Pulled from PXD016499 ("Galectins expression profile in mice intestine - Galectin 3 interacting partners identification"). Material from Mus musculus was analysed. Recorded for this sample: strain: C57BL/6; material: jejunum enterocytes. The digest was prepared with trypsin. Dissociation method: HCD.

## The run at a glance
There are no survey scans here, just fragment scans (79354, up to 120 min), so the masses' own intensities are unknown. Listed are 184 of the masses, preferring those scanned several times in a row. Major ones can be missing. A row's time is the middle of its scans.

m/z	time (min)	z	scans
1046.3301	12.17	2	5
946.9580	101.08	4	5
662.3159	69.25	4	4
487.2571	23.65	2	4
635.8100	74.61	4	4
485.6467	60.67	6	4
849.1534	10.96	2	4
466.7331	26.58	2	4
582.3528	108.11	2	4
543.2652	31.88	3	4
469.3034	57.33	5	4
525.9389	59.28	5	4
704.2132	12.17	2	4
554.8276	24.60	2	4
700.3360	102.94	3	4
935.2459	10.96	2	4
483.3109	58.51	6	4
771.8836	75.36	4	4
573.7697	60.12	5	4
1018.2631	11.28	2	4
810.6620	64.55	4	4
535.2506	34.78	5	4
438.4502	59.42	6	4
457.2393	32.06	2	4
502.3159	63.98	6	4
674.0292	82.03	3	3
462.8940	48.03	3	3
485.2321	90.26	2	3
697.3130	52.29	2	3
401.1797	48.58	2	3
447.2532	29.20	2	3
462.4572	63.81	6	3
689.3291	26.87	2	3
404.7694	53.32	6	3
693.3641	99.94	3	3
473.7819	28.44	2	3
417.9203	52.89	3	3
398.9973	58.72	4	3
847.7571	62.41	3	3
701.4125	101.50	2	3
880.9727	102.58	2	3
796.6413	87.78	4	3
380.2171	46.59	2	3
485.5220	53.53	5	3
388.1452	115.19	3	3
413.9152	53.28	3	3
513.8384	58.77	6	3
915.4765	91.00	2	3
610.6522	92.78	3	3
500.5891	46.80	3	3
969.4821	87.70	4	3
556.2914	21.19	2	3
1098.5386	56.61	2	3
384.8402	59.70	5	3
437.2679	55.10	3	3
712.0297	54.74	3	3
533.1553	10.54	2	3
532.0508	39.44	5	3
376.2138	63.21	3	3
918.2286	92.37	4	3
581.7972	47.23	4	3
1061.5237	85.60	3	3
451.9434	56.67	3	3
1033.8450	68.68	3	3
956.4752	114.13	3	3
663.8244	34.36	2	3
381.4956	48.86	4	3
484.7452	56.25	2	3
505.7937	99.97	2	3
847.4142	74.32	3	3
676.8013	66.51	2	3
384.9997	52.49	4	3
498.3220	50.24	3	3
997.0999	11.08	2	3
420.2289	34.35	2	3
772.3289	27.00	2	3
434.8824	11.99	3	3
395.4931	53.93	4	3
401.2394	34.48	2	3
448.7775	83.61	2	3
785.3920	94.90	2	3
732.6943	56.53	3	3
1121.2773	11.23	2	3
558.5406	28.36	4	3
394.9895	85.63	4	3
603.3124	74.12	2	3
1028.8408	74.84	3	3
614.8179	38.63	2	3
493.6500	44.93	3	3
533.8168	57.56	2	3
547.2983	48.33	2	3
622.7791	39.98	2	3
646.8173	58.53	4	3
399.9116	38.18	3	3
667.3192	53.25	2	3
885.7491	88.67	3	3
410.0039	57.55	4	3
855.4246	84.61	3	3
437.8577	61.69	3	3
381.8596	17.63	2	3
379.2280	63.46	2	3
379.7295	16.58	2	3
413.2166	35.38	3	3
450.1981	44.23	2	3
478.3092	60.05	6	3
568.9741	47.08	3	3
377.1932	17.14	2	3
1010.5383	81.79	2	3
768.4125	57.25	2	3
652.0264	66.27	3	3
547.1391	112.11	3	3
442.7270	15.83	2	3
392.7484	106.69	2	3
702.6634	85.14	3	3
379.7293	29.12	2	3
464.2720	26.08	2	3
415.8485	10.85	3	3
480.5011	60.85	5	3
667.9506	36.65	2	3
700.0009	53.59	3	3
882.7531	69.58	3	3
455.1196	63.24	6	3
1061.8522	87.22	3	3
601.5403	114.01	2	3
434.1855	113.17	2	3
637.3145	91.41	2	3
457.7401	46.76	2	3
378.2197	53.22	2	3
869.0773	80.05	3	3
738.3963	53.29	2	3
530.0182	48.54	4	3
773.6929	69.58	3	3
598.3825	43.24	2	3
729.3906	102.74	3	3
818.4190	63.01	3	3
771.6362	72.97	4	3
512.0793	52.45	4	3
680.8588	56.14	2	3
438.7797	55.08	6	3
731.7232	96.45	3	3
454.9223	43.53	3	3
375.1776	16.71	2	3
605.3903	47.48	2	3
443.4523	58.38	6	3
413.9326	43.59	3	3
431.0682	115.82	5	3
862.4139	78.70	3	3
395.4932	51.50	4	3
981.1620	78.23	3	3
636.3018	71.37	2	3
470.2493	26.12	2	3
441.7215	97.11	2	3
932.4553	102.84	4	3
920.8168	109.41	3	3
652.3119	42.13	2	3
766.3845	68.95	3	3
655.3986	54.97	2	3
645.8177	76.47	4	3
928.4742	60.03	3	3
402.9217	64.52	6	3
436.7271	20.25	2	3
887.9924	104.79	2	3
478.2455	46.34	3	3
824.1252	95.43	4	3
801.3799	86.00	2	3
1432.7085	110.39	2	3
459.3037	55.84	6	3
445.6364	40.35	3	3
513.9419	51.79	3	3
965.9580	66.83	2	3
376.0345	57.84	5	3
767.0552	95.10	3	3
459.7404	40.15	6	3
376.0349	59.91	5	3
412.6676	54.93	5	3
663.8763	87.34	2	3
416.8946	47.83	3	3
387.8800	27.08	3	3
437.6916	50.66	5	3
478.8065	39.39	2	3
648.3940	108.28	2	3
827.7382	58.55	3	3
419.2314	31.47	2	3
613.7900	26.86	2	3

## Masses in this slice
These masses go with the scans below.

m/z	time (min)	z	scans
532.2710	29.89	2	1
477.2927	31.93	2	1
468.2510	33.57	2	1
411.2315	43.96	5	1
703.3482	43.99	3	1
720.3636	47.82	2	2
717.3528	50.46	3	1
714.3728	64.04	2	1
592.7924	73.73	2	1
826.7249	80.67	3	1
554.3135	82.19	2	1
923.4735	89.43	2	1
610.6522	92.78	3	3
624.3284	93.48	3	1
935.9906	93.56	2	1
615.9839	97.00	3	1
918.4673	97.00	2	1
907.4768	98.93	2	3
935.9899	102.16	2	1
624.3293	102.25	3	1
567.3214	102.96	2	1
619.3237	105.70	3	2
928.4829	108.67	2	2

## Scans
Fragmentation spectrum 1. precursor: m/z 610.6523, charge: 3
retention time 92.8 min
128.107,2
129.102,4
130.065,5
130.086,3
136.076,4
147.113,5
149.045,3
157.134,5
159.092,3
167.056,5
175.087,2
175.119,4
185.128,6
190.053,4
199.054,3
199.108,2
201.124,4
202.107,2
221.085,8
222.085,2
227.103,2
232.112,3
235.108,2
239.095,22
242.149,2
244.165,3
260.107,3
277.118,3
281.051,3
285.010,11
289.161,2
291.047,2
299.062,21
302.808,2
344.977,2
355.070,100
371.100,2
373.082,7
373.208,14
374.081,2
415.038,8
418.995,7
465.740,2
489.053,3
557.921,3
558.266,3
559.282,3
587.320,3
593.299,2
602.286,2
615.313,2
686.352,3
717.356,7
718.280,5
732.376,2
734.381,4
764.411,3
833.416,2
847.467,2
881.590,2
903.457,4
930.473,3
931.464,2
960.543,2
Peptide: LAEW[Oxidation]VAIQSVSAWPEK - speculative
Matched peaks: 129.102 -> y1-18, 130.086 -> y1-17, 147.113 -> y1, 157.134 -> a2, 159.092 -> immonium W, 185.128 -> b2, 373.208 -> y3, 559.282 -> y4, 587.320 -> a5, 615.313 -> b5, 686.352 -> b6, 717.356 -> y6, 903.457 -> y8

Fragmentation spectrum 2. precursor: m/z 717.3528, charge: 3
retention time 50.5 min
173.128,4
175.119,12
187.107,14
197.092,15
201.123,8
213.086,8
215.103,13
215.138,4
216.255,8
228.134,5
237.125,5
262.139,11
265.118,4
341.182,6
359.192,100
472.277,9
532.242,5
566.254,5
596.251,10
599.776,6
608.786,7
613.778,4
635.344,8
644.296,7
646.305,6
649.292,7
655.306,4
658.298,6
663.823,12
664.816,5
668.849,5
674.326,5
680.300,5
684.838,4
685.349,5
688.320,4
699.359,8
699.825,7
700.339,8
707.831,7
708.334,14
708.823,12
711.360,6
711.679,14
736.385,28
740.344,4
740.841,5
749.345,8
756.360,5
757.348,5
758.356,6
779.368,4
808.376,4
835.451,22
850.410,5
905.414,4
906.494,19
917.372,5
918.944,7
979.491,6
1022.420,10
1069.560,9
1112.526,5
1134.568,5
Peptide: [Acetyl]-ATVHDNKDGTYAVTYIPDK - good
Matched peaks: 173.128 -> int. TV-28, 187.107 -> a2, 197.092 -> b2-18, 201.123 -> int. TV, 213.086 -> int. PD, 215.103 -> b2, 237.125 -> int. TY-28, 262.139 -> y2, 265.118 -> int. TY, 341.182 -> y3-18, 359.192 -> y3, 472.277 -> y4, 532.242 -> b10-18^2, 566.254 -> b5, 613.778 -> b11-18^2, 635.344 -> y5, 649.292 -> b12-18^2, 658.298 -> b12^2, 680.300 -> b6, 707.831 -> b13^2, 711.679 -> precursor-17^3, 736.385 -> y6, 749.345 -> b14-18^2, 758.356 -> b14^2, 835.451 -> y7, 850.410 -> y15^2, 905.414 -> b8-18, 906.494 -> y8, 918.944 -> y16^2, 1069.560 -> y9

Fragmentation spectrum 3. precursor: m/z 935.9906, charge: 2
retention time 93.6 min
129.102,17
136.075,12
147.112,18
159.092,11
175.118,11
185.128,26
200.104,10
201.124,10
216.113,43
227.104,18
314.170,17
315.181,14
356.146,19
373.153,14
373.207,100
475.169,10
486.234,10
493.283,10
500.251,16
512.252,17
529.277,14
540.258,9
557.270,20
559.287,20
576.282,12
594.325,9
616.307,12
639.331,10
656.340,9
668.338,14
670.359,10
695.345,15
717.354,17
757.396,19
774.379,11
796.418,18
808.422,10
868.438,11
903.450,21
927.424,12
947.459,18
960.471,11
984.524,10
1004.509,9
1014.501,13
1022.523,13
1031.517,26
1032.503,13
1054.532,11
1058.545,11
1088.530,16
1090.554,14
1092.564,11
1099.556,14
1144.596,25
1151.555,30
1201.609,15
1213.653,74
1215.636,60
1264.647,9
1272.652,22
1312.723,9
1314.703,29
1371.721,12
Peptide: LAE[Carbamidomethyl]WVAIQSVSAWPEK - speculative
Matched peaks: 129.102 -> y1-18, 147.112 -> y1, 159.092 -> immonium W, 185.128 -> b2, 373.207 -> y3, 529.277 -> a4, 557.270 -> b4, 559.287 -> y4, 656.340 -> b5, 717.354 -> y6, 903.450 -> y8, 1031.517 -> y9, 1144.596 -> y10, 1215.636 -> y11, 1314.703 -> y12

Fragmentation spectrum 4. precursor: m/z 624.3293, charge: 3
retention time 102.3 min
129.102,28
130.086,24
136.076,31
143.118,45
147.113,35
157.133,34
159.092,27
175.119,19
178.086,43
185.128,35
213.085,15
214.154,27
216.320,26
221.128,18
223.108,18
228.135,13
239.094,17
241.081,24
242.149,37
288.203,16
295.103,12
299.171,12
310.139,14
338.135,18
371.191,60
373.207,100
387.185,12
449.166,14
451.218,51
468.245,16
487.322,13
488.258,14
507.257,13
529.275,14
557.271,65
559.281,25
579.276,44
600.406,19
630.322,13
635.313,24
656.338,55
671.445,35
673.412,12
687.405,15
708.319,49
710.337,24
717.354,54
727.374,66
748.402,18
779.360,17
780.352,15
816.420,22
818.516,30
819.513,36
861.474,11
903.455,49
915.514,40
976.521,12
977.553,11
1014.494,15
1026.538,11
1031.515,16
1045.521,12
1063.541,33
Peptide: [Carbamidomethyl]-LAEWVAIQSVSAWPEK - fair
Matched peaks: 129.102 -> y1-18, 130.086 -> y1-17, 143.118 -> a1, 147.113 -> y1, 157.133 -> int. AI-28, 159.092 -> immonium W, 185.128 -> int. AI, 214.154 -> a2, 242.149 -> b2, 371.191 -> b3, 373.207 -> y3, 507.257 -> y9-18^2, 529.275 -> a4, 557.271 -> b4, 559.281 -> y4, 630.322 -> y5, 656.338 -> b5, 717.354 -> y6, 727.374 -> b6, 816.420 -> y7, 903.455 -> y8, 1014.494 -> y9-17, 1031.515 -> y9

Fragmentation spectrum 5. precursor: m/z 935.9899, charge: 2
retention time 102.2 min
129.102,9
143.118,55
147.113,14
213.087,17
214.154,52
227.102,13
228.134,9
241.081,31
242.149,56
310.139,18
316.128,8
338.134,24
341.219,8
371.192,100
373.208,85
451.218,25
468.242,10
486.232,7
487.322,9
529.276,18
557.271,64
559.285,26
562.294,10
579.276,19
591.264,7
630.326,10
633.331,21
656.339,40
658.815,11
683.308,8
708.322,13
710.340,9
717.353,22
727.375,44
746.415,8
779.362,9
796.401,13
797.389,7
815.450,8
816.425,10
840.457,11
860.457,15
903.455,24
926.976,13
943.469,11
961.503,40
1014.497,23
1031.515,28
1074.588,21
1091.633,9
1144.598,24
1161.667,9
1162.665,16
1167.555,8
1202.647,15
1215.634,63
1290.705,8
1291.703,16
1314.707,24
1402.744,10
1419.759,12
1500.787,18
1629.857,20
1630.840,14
Peptide: [Carbamidomethyl]-LAEWVAIQSVSAWPEK - fair
Matched peaks: 129.102 -> y1-18, 143.118 -> a1, 147.113 -> y1, 214.154 -> a2, 227.102 -> int. PE, 242.149 -> b2, 316.128 -> int. EW, 371.192 -> b3, 373.208 -> y3, 486.232 -> int. AEWV, 529.276 -> a4, 557.271 -> b4, 559.285 -> y4, 630.326 -> y5, 656.339 -> b5, 717.353 -> y6, 727.375 -> b6, 816.425 -> y7, 840.457 -> b7, 903.455 -> y8, 926.976 -> precursor-18^2, 1031.515 -> y9, 1144.598 -> y10, 1215.634 -> y11, 1314.707 -> y12, 1500.787 -> y13

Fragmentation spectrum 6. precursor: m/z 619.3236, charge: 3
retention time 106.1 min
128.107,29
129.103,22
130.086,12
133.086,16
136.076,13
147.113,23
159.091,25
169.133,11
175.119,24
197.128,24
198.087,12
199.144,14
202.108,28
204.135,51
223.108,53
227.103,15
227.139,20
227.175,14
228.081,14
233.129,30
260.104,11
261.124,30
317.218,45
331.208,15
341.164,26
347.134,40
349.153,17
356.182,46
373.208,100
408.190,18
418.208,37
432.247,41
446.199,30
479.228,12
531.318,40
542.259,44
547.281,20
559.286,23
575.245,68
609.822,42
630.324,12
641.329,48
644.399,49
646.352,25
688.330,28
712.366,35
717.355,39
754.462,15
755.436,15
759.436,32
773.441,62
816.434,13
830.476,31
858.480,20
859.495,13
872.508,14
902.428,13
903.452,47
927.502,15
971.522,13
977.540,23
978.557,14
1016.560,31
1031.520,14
Peptide: [Acetyl]-LAEWVAIQSVSAWPEK - good
Matched peaks: 128.107 -> a1, 129.103 -> y1-18, 130.086 -> y1-17, 147.113 -> y1, 159.091 -> immonium W, 199.144 -> a2, 227.139 -> b2, 356.182 -> b3, 373.208 -> y3, 542.259 -> b4, 559.286 -> y4, 630.324 -> y5, 641.329 -> b5, 712.366 -> b6, 717.355 -> y6, 816.434 -> y7, 903.452 -> y8, 1031.520 -> y9

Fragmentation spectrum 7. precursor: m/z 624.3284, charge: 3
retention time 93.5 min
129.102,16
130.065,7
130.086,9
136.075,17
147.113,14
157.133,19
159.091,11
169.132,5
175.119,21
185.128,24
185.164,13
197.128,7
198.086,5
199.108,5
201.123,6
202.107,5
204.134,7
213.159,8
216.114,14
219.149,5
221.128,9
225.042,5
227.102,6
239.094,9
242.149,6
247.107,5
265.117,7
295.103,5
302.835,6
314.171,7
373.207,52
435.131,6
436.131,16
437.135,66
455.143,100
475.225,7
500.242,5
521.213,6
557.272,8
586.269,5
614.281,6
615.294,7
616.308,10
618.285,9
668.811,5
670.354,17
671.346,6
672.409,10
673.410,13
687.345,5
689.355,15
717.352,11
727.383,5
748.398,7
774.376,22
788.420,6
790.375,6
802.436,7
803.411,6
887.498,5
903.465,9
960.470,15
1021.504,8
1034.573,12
Peptide: none found

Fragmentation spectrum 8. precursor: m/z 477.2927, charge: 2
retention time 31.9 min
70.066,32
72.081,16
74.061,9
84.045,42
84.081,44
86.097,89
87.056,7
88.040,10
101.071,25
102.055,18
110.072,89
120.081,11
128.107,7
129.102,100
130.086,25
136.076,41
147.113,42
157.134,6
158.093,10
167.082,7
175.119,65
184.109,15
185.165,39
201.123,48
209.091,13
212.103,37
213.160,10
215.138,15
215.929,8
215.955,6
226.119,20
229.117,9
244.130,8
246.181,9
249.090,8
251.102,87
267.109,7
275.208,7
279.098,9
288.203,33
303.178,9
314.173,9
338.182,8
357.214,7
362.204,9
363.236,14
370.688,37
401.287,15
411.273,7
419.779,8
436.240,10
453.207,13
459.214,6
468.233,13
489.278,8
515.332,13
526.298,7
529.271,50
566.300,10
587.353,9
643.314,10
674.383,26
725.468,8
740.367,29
Peptide: DLSHILKK - firm
Matched peaks: 84.081 -> immonium K-17, 86.097 -> immonium L/I, 88.040 -> a1, 110.072 -> immonium H, 129.102 -> y1-18, 130.086 -> y1-17, 147.113 -> y1, 201.123 -> a2, 229.117 -> b2, 275.208 -> y2, 338.182 -> int. LSH, 363.236 -> y6^2, 419.779 -> y7^2, 453.207 -> b4, 566.300 -> b5, 725.468 -> y6

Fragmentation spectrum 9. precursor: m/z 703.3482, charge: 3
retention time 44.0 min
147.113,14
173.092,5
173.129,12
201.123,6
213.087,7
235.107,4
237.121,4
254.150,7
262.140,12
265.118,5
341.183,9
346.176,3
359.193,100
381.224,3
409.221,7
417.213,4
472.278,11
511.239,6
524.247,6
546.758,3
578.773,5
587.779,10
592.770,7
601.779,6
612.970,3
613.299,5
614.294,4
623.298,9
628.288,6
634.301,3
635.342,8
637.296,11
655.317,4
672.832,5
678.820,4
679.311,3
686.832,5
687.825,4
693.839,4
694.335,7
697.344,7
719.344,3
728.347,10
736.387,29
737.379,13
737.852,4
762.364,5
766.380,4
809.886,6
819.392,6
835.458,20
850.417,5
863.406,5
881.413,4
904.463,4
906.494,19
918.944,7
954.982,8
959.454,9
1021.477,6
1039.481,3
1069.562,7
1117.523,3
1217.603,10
Against scan 2, this peptide measures about 42.01 Da lighter. The peaks in common include scan 2's y4, y5, y6, y7, y8, y9, y15^2 and y16^2. Moved by the same mass, divided by the ion's charge: that scan's b2 to 173.092, b5 to 524.247, b12^2 to 637.296, b13^2 to 686.832.
Peptide: ATVHDNKDGTYAVTYIPDK - firm
Matched peaks: 147.113 -> y1, 173.092 -> b2, 173.129 -> int. TV-28, 201.123 -> int. TV, 213.087 -> int. PD, 235.107 -> int. YA, 254.150 -> b3-18, 262.140 -> y2, 265.118 -> int. TY, 341.183 -> y3-18, 359.193 -> y3, 381.224 -> a4, 409.221 -> b4, 472.278 -> y4, 511.239 -> b10-18^2, 524.247 -> b5, 592.770 -> b11-18^2, 601.779 -> b11^2, 628.288 -> b12-18^2, 635.342 -> y5, 637.296 -> b12^2, 686.832 -> b13^2, 697.344 -> precursor-18^3, 728.347 -> b14-18^2, 736.387 -> y6, 766.380 -> b7, 809.886 -> b15-18^2, 835.458 -> y7, 850.417 -> y15^2, 863.406 -> b8-18, 881.413 -> b8, 906.494 -> y8, 918.944 -> y16^2, 1021.477 -> b10-18, 1039.481 -> b10, 1069.562 -> y9

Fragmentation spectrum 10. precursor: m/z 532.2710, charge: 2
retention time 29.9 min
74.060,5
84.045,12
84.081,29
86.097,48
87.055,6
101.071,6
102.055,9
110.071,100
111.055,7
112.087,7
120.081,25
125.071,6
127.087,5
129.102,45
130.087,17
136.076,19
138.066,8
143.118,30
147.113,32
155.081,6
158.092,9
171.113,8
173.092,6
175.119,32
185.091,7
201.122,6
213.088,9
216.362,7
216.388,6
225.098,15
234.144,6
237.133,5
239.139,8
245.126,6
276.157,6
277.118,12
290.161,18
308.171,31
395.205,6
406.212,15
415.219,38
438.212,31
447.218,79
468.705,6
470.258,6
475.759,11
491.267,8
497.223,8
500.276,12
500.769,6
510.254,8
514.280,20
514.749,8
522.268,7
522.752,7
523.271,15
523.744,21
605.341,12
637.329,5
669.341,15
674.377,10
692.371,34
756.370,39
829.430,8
Peptide: AVHSFLM[Oxidation]SR - firm
Matched peaks: 86.097 -> immonium L/I, 110.071 -> immonium H, 112.087 -> immonium R-17, 120.081 -> immonium F, 143.118 -> a2, 158.092 -> y1-17, 171.113 -> b2, 175.119 -> y1, 225.098 -> int. HS, 237.133 -> int. VH, 245.126 -> y2-17, 290.161 -> b3-18, 308.171 -> b3, 395.205 -> b4, 415.219 -> y7-64^2, 438.212 -> y7-18^2, 447.218 -> y7^2, 522.268 -> y4, 523.271 -> precursor-18^2, 605.341 -> y5-64, 669.341 -> y5, 692.371 -> y6-64, 756.370 -> y6, 829.430 -> y7-64

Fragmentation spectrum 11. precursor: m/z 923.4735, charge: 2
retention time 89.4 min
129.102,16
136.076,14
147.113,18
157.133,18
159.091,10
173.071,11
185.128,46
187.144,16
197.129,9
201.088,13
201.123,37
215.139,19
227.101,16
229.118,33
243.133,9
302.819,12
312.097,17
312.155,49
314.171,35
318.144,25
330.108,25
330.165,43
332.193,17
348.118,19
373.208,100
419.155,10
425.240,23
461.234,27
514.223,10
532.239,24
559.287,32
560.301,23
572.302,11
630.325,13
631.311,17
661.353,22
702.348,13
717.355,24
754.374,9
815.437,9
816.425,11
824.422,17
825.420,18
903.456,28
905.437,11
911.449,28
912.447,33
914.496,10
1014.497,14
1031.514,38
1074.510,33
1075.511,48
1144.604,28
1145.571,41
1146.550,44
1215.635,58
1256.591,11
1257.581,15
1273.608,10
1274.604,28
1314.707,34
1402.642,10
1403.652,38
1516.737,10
Relative to scan 6, the neutral mass is about 10.02 Da lighter. The peaks in common include scan 6's y1, y3, y4, y5, y6, y7, y8 and y9. Shifted by that mass: that scan's b4 to 532.239, b5 to 631.311, b6 to 702.348.
Peptide: LAEW[Dioxidation]VAIQSVSAWPEK - good
Matched peaks: 129.102 -> y1-18, 147.113 -> y1, 157.133 -> a2, 159.091 -> immonium W, 185.128 -> b2, 314.171 -> b3, 373.208 -> y3, 419.155 -> int. AEW[Dioxidation], 532.239 -> b4, 559.287 -> y4, 630.325 -> y5, 631.311 -> b5, 702.348 -> b6, 717.355 -> y6, 815.437 -> b7, 816.425 -> y7, 903.456 -> y8, 1014.497 -> y9-17, 1031.514 -> y9, 1144.604 -> y10, 1215.635 -> y11, 1314.707 -> y12

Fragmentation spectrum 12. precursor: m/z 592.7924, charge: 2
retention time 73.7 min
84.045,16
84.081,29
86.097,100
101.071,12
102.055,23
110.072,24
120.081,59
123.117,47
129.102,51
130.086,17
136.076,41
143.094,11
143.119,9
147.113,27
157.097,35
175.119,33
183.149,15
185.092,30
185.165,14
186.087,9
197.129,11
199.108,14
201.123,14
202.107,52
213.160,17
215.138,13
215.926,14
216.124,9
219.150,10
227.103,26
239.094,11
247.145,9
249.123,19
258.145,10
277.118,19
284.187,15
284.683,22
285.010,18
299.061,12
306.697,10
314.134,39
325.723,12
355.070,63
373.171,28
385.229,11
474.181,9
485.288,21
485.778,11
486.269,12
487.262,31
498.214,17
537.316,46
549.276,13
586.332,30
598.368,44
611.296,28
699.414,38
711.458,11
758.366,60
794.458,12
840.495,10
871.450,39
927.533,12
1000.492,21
Peptide: SPELFLC[Carbamidomethyl]YR - firm
Matched peaks: 84.045 -> immonium E-18, 86.097 -> immonium L/I, 102.055 -> immonium E, 120.081 -> immonium F, 136.076 -> immonium Y, 157.097 -> a2, 175.119 -> y1, 185.092 -> b2, 314.134 -> b3, 498.214 -> y3, 549.276 -> y8^2, 611.296 -> y4, 758.366 -> y5, 871.450 -> y6, 1000.492 -> y7

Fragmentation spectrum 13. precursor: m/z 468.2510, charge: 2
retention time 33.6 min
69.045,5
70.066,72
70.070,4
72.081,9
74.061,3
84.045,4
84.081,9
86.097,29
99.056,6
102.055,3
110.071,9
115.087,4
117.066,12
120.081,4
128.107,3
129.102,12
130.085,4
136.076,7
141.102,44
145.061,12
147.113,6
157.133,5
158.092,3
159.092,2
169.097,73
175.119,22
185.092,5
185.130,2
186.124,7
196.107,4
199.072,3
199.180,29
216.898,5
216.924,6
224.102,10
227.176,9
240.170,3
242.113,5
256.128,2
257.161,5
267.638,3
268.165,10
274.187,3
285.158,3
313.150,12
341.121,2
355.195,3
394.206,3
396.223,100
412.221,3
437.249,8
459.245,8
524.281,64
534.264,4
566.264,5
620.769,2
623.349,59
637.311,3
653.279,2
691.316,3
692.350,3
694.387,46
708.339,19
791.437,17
Peptide: GSPAVSYVR - firm
Matched peaks: 70.066 -> immonium P, 72.081 -> immonium V, 117.066 -> a2, 136.076 -> immonium Y, 141.102 -> int. PA-28, 145.061 -> b2, 158.092 -> y1-17, 169.097 -> int. PA, 175.119 -> y1, 185.092 -> int. SP, 224.102 -> b3-18, 242.113 -> b3, 256.128 -> int. SPA, 257.161 -> y2-17, 268.165 -> int. PAV, 274.187 -> y2, 313.150 -> b4, 355.195 -> int. SPAV, 394.206 -> b5-18, 396.223 -> y7^2, 412.221 -> b5, 437.249 -> y3, 459.245 -> precursor-18^2, 524.281 -> y4, 623.349 -> y5, 694.387 -> y6, 791.437 -> y7

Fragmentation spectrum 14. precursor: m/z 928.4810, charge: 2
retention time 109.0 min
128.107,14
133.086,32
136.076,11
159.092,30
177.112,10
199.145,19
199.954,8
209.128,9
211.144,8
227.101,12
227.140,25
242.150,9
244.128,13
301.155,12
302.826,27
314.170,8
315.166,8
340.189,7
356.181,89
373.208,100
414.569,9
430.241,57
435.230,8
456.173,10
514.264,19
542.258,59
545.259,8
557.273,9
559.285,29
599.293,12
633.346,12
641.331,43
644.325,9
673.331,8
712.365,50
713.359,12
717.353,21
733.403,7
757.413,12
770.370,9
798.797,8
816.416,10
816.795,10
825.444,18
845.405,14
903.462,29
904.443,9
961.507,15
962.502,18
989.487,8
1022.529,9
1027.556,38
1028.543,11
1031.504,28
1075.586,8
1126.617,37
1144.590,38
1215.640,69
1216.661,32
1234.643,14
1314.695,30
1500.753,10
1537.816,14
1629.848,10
Same neutral mass as scan 6, at another charge, but 3 min later. Recurring here: scan 6's b5, b6, y3, y4, y6, y7, y8 and y9.
Peptide: [Acetyl]-LAEWVAIQSVSAWPEK - good
Matched peaks: 128.107 -> a1, 159.092 -> immonium W, 199.145 -> a2, 209.128 -> b2-18, 227.101 -> int. PE, 227.140 -> b2, 242.150 -> int. IQ, 315.166 -> int. QSV, 356.181 -> b3, 373.208 -> y3, 514.264 -> a4, 542.258 -> b4, 559.285 -> y4, 641.331 -> b5, 712.365 -> b6, 717.353 -> y6, 816.416 -> y7, 825.444 -> b7, 903.462 -> y8, 1022.529 -> b9-18, 1031.504 -> y9, 1144.590 -> y10, 1215.640 -> y11, 1314.695 -> y12, 1629.848 -> y14

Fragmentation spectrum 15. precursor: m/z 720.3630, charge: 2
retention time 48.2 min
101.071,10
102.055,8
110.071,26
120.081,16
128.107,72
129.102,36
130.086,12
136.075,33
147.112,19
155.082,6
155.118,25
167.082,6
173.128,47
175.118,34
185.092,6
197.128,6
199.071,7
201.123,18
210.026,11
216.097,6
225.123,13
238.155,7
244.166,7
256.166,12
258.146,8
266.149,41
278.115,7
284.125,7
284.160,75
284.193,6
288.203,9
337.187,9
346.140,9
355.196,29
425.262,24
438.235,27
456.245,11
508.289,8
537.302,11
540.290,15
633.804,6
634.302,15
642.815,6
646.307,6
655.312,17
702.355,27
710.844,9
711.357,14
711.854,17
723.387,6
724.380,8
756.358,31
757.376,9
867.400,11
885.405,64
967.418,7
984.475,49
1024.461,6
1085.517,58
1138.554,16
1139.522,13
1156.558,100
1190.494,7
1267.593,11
Peptide: [Acetyl]-LQATVETDDHIR - good
Matched peaks: 101.071 -> immonium Q, 102.055 -> immonium E, 110.071 -> immonium H, 128.107 -> a1, 173.128 -> int. TV-28, 175.118 -> y1, 201.123 -> int. TV, 256.166 -> a2, 266.149 -> b2-18, 284.160 -> b2, 288.203 -> y2, 337.187 -> b3-18, 355.196 -> b3, 425.262 -> y3, 438.235 -> b4-18, 456.245 -> b4, 537.302 -> b5-18, 540.290 -> y4, 633.804 -> y11-18^2, 634.302 -> y11-17^2, 642.815 -> y11^2, 655.312 -> y5, 711.357 -> precursor-18^2, 711.854 -> precursor-17^2, 756.358 -> y6, 867.400 -> y7-18, 885.405 -> y7, 984.475 -> y8, 1085.517 -> y9, 1138.554 -> y10-18, 1139.522 -> y10-17, 1156.558 -> y10, 1267.593 -> y11-17

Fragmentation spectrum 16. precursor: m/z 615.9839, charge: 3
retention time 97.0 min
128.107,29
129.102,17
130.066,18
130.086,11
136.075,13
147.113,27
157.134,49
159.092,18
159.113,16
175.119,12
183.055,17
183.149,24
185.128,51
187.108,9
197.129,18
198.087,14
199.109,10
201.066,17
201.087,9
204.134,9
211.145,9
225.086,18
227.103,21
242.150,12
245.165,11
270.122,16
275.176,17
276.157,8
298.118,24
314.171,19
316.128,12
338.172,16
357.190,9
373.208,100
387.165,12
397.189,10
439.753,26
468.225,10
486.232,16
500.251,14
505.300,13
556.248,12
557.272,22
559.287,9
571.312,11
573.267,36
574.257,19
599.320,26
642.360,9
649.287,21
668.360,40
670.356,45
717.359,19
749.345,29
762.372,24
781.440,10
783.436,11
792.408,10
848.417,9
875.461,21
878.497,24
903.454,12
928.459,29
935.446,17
Peptide: LAEWVAIQSVSAW[Dioxidation]PEK - speculative
Matched peaks: 129.102 -> y1-18, 130.066 -> y2-17^2, 130.086 -> y1-17, 147.113 -> y1, 157.134 -> a2, 159.092 -> immonium W, 185.128 -> b2, 187.108 -> y3^2, 199.109 -> int. PE-28, 201.087 -> int. AE, 227.103 -> int. PE, 242.150 -> int. IQ, 276.157 -> y2, 298.118 -> int. EW-18, 314.171 -> b3, 316.128 -> int. EW, 357.190 -> int. WVA, 373.208 -> y3, 387.165 -> int. AEW, 468.225 -> y8^2, 486.232 -> int. AEWV, 500.251 -> b4, 573.267 -> y4-18, 574.257 -> y4-17, 599.320 -> b5, 642.360 -> a6, 670.356 -> b6, 749.345 -> y6, 783.436 -> b7, 848.417 -> y7, 935.446 -> y8

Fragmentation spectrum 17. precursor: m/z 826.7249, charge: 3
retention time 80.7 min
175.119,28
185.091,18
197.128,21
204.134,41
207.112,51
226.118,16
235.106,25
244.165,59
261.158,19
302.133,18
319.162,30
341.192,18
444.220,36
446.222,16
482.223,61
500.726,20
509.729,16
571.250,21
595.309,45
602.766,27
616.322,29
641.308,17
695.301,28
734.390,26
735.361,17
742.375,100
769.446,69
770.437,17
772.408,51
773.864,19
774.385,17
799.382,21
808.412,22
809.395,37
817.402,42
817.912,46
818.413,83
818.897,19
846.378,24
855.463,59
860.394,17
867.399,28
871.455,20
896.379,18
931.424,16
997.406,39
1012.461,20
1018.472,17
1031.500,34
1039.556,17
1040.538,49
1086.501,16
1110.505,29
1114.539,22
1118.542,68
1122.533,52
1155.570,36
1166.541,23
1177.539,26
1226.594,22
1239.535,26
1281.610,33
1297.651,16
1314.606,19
Peptide: FSPDGN[Deamidated]RFATASADGQIFIYDGK - fair / FSPDGNR[Deamidated]FATASADGQIFIYDGK - speculative
The fragments leave the site open.
Matched peaks for the first candidate: 204.134 -> y2, 207.112 -> a2, 235.106 -> b2, 302.133 -> y3-17, 319.162 -> y3, 482.223 -> y4, 595.309 -> y5, 742.375 -> y6, 855.463 -> y7, 860.394 -> b17-17^2, 1040.538 -> y9, 1122.533 -> y21^2, 1155.570 -> y10, 1166.541 -> b22^2, 1226.594 -> y11

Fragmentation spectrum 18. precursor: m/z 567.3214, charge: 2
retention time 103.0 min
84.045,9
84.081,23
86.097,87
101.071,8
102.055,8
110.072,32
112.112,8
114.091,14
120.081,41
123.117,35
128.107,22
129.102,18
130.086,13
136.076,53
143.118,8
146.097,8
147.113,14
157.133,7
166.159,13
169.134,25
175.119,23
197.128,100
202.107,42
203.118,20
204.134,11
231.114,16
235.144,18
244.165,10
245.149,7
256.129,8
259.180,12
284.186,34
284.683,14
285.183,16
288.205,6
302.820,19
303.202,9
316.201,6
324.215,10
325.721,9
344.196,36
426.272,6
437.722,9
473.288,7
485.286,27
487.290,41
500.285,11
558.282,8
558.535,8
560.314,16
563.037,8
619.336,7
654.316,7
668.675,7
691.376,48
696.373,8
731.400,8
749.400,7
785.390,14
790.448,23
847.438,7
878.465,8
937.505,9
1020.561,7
Peptide: [Delta:H(2)C(2)]-IGFVGFPSVGK - good
Matched peaks: 84.081 -> immonium K-17, 86.097 -> immonium L/I, 112.112 -> a1, 120.081 -> immonium F, 129.102 -> y1-18, 130.086 -> y1-17, 147.113 -> y1, 169.134 -> a2, 197.128 -> b2, 204.134 -> y2, 235.144 -> y5-18^2, 303.202 -> y3, 316.201 -> a3, 344.196 -> b3, 487.290 -> y5, 500.285 -> b5, 691.376 -> y7, 790.448 -> y8, 937.505 -> y9

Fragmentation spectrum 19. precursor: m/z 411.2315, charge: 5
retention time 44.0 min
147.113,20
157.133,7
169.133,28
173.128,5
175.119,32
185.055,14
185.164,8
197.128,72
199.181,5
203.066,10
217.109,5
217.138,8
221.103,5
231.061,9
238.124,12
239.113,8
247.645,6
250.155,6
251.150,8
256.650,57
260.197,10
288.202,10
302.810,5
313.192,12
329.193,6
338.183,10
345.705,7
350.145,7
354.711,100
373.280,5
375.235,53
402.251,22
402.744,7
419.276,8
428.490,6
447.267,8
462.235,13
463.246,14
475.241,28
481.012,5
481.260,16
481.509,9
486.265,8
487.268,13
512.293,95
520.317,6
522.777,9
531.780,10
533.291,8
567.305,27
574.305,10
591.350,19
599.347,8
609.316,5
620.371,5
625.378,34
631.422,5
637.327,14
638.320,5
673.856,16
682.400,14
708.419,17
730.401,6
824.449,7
Peptide: LQTHLLGNIHTHLVHYR - firm
Matched peaks: 175.119 -> y1, 238.124 -> y3^2, 338.183 -> y2, 463.246 -> y7^2, 475.241 -> y3, 487.268 -> y12^3, 522.777 -> y8-18^2, 531.780 -> y8^2, 574.305 -> y4, 673.856 -> y11^2, 730.401 -> y12^2, 824.449 -> y6

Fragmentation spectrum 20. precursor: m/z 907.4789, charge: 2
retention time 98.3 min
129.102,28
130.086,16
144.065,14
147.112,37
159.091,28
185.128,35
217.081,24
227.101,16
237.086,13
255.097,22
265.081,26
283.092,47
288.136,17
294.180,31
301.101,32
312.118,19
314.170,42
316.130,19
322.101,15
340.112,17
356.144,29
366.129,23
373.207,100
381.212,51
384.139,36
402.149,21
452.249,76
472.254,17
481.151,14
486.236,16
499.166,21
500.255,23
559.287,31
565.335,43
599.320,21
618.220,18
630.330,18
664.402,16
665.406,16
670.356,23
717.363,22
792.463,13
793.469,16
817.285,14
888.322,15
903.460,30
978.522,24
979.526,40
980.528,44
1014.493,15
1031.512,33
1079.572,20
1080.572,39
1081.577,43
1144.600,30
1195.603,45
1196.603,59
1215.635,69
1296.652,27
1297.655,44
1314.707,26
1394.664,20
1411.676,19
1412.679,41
Against scan 11, the neutral mass is about 31.99 Da lighter. Shared peaks include scan 11's y4, y5, y6, y8, y9, y10, y11 and y12. Shifted by that mass: scan 11's b4 to 500.255, b5 to 599.320, b6 to 670.356.
Peptide: LAEWVAIQSVSAWPEK - firm
Matched peaks: 129.102 -> y1-18, 130.086 -> y1-17, 147.112 -> y1, 159.091 -> immonium W, 185.128 -> b2, 227.101 -> int. PE, 288.136 -> int. EW-28, 314.170 -> b3, 316.130 -> int. EW, 373.207 -> y3, 472.254 -> a4, 486.236 -> int. AEWV, 500.255 -> b4, 559.287 -> y4, 599.320 -> b5, 630.330 -> y5, 670.356 -> b6, 717.363 -> y6, 903.460 -> y8, 980.528 -> b9-18, 1014.493 -> y9-17, 1031.512 -> y9, 1079.572 -> b10-18, 1080.572 -> b10-17, 1081.577 -> b10-17 iso1, 1144.600 -> y10, 1215.635 -> y11, 1297.655 -> y12-17, 1314.707 -> y12

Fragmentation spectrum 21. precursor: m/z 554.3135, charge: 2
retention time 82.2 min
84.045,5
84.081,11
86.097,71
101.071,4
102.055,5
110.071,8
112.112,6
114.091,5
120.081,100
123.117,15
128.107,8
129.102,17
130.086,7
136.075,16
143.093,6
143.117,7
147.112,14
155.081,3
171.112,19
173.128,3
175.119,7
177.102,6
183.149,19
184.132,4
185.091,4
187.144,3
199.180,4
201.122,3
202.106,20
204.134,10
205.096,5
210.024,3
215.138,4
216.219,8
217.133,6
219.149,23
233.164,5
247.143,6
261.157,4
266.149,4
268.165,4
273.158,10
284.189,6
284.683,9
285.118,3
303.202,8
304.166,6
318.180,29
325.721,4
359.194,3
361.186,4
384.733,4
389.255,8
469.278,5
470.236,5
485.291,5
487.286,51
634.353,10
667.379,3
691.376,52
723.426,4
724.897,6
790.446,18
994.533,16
Compared with scan 18, the neutral mass is about 26.02 Da lighter. The peaks in common include scan 18's y1, y2, y3, y5, y7 and y8. Shifted by that mass: scan 18's b2 to 171.112, b3 to 318.180.
Peptide: IGFVGFPSVGK - firm
Matched peaks: 84.081 -> immonium K-17, 86.097 -> immonium L/I, 120.081 -> immonium F, 129.102 -> y1-18, 130.086 -> y1-17, 143.117 -> a2, 147.112 -> y1, 171.112 -> b2, 177.102 -> int. GF-28, 185.091 -> int. PS, 204.134 -> y2, 205.096 -> int. GF, 219.149 -> int. FV-28, 247.143 -> int. FV, 303.202 -> y3, 304.166 -> int. GFV, 318.180 -> b3, 361.186 -> int. GFVG, 469.278 -> y5-18, 487.286 -> y5, 634.353 -> y6, 691.376 -> y7, 790.446 -> y8, 994.533 -> y10

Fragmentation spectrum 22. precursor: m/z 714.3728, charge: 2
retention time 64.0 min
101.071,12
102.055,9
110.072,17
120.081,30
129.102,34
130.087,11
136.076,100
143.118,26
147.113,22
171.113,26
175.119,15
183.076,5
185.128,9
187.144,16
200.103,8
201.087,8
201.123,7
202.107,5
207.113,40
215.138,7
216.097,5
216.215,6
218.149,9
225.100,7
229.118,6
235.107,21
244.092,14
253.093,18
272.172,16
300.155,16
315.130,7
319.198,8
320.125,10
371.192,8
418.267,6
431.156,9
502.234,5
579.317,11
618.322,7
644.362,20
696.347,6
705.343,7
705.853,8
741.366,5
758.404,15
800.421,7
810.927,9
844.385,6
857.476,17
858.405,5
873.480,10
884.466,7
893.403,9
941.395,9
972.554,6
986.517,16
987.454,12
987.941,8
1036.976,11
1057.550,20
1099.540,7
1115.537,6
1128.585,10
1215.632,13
Peptide: GLEAAEVNPESLAK - firm
Matched peaks: 102.055 -> immonium E, 129.102 -> y1-18, 130.087 -> y1-17, 143.118 -> a2, 147.113 -> y1, 171.113 -> b2, 201.123 -> y2-17, 218.149 -> y2, 300.155 -> b3, 371.192 -> b4, 418.267 -> y4, 644.362 -> y6, 705.853 -> precursor-17^2, 758.404 -> y7, 857.476 -> y8, 986.517 -> y9, 1057.550 -> y10, 1128.585 -> y11

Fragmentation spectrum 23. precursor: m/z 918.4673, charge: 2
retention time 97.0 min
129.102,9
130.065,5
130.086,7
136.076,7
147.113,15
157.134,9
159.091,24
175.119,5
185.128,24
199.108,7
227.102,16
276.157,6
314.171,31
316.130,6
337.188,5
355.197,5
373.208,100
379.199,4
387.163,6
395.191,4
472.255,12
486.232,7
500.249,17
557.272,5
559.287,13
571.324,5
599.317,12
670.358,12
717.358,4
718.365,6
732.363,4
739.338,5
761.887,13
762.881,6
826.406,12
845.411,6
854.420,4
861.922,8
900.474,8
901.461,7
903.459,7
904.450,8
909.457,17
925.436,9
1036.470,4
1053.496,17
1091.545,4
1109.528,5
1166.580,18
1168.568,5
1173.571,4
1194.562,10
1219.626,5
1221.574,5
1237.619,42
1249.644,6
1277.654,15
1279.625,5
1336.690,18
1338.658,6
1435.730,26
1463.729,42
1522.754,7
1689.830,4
Peptide: unknown

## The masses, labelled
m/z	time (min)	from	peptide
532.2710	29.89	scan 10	AVHSFLM[Oxidation]SR
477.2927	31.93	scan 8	DLSHILKK
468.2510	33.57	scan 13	GSPAVSYVR
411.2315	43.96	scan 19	LQTHLLGNIHTHLVHYR
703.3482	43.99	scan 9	ATVHDNKDGTYAVTYIPDK
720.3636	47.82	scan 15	[Acetyl]-LQATVETDDHIR
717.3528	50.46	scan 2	[Acetyl]-ATVHDNKDGTYAVTYIPDK
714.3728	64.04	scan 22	GLEAAEVNPESLAK
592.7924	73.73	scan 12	SPELFLC[Carbamidomethyl]YR
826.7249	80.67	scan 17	FSPDGN[Deamidated]RFATASADGQIFIYDGK (uncertain)
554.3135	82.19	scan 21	IGFVGFPSVGK
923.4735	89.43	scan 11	LAEW[Dioxidation]VAIQSVSAWPEK
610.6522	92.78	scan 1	LAEW[Oxidation]VAIQSVSAWPEK (only a guess)
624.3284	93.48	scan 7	not assigned
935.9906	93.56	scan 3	LAE[Carbamidomethyl]WVAIQSVSAWPEK (only a guess)
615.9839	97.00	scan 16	LAEWVAIQSVSAW[Dioxidation]PEK (only a guess)
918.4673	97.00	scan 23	not assigned
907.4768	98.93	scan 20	LAEWVAIQSVSAWPEK
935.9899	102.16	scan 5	[Carbamidomethyl]-LAEWVAIQSVSAWPEK (uncertain)
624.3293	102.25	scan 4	[Carbamidomethyl]-LAEWVAIQSVSAWPEK (uncertain)
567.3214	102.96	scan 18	[Delta:H(2)C(2)]-IGFVGFPSVGK
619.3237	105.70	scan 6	[Acetyl]-LAEWVAIQSVSAWPEK
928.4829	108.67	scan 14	[Acetyl]-LAEWVAIQSVSAWPEK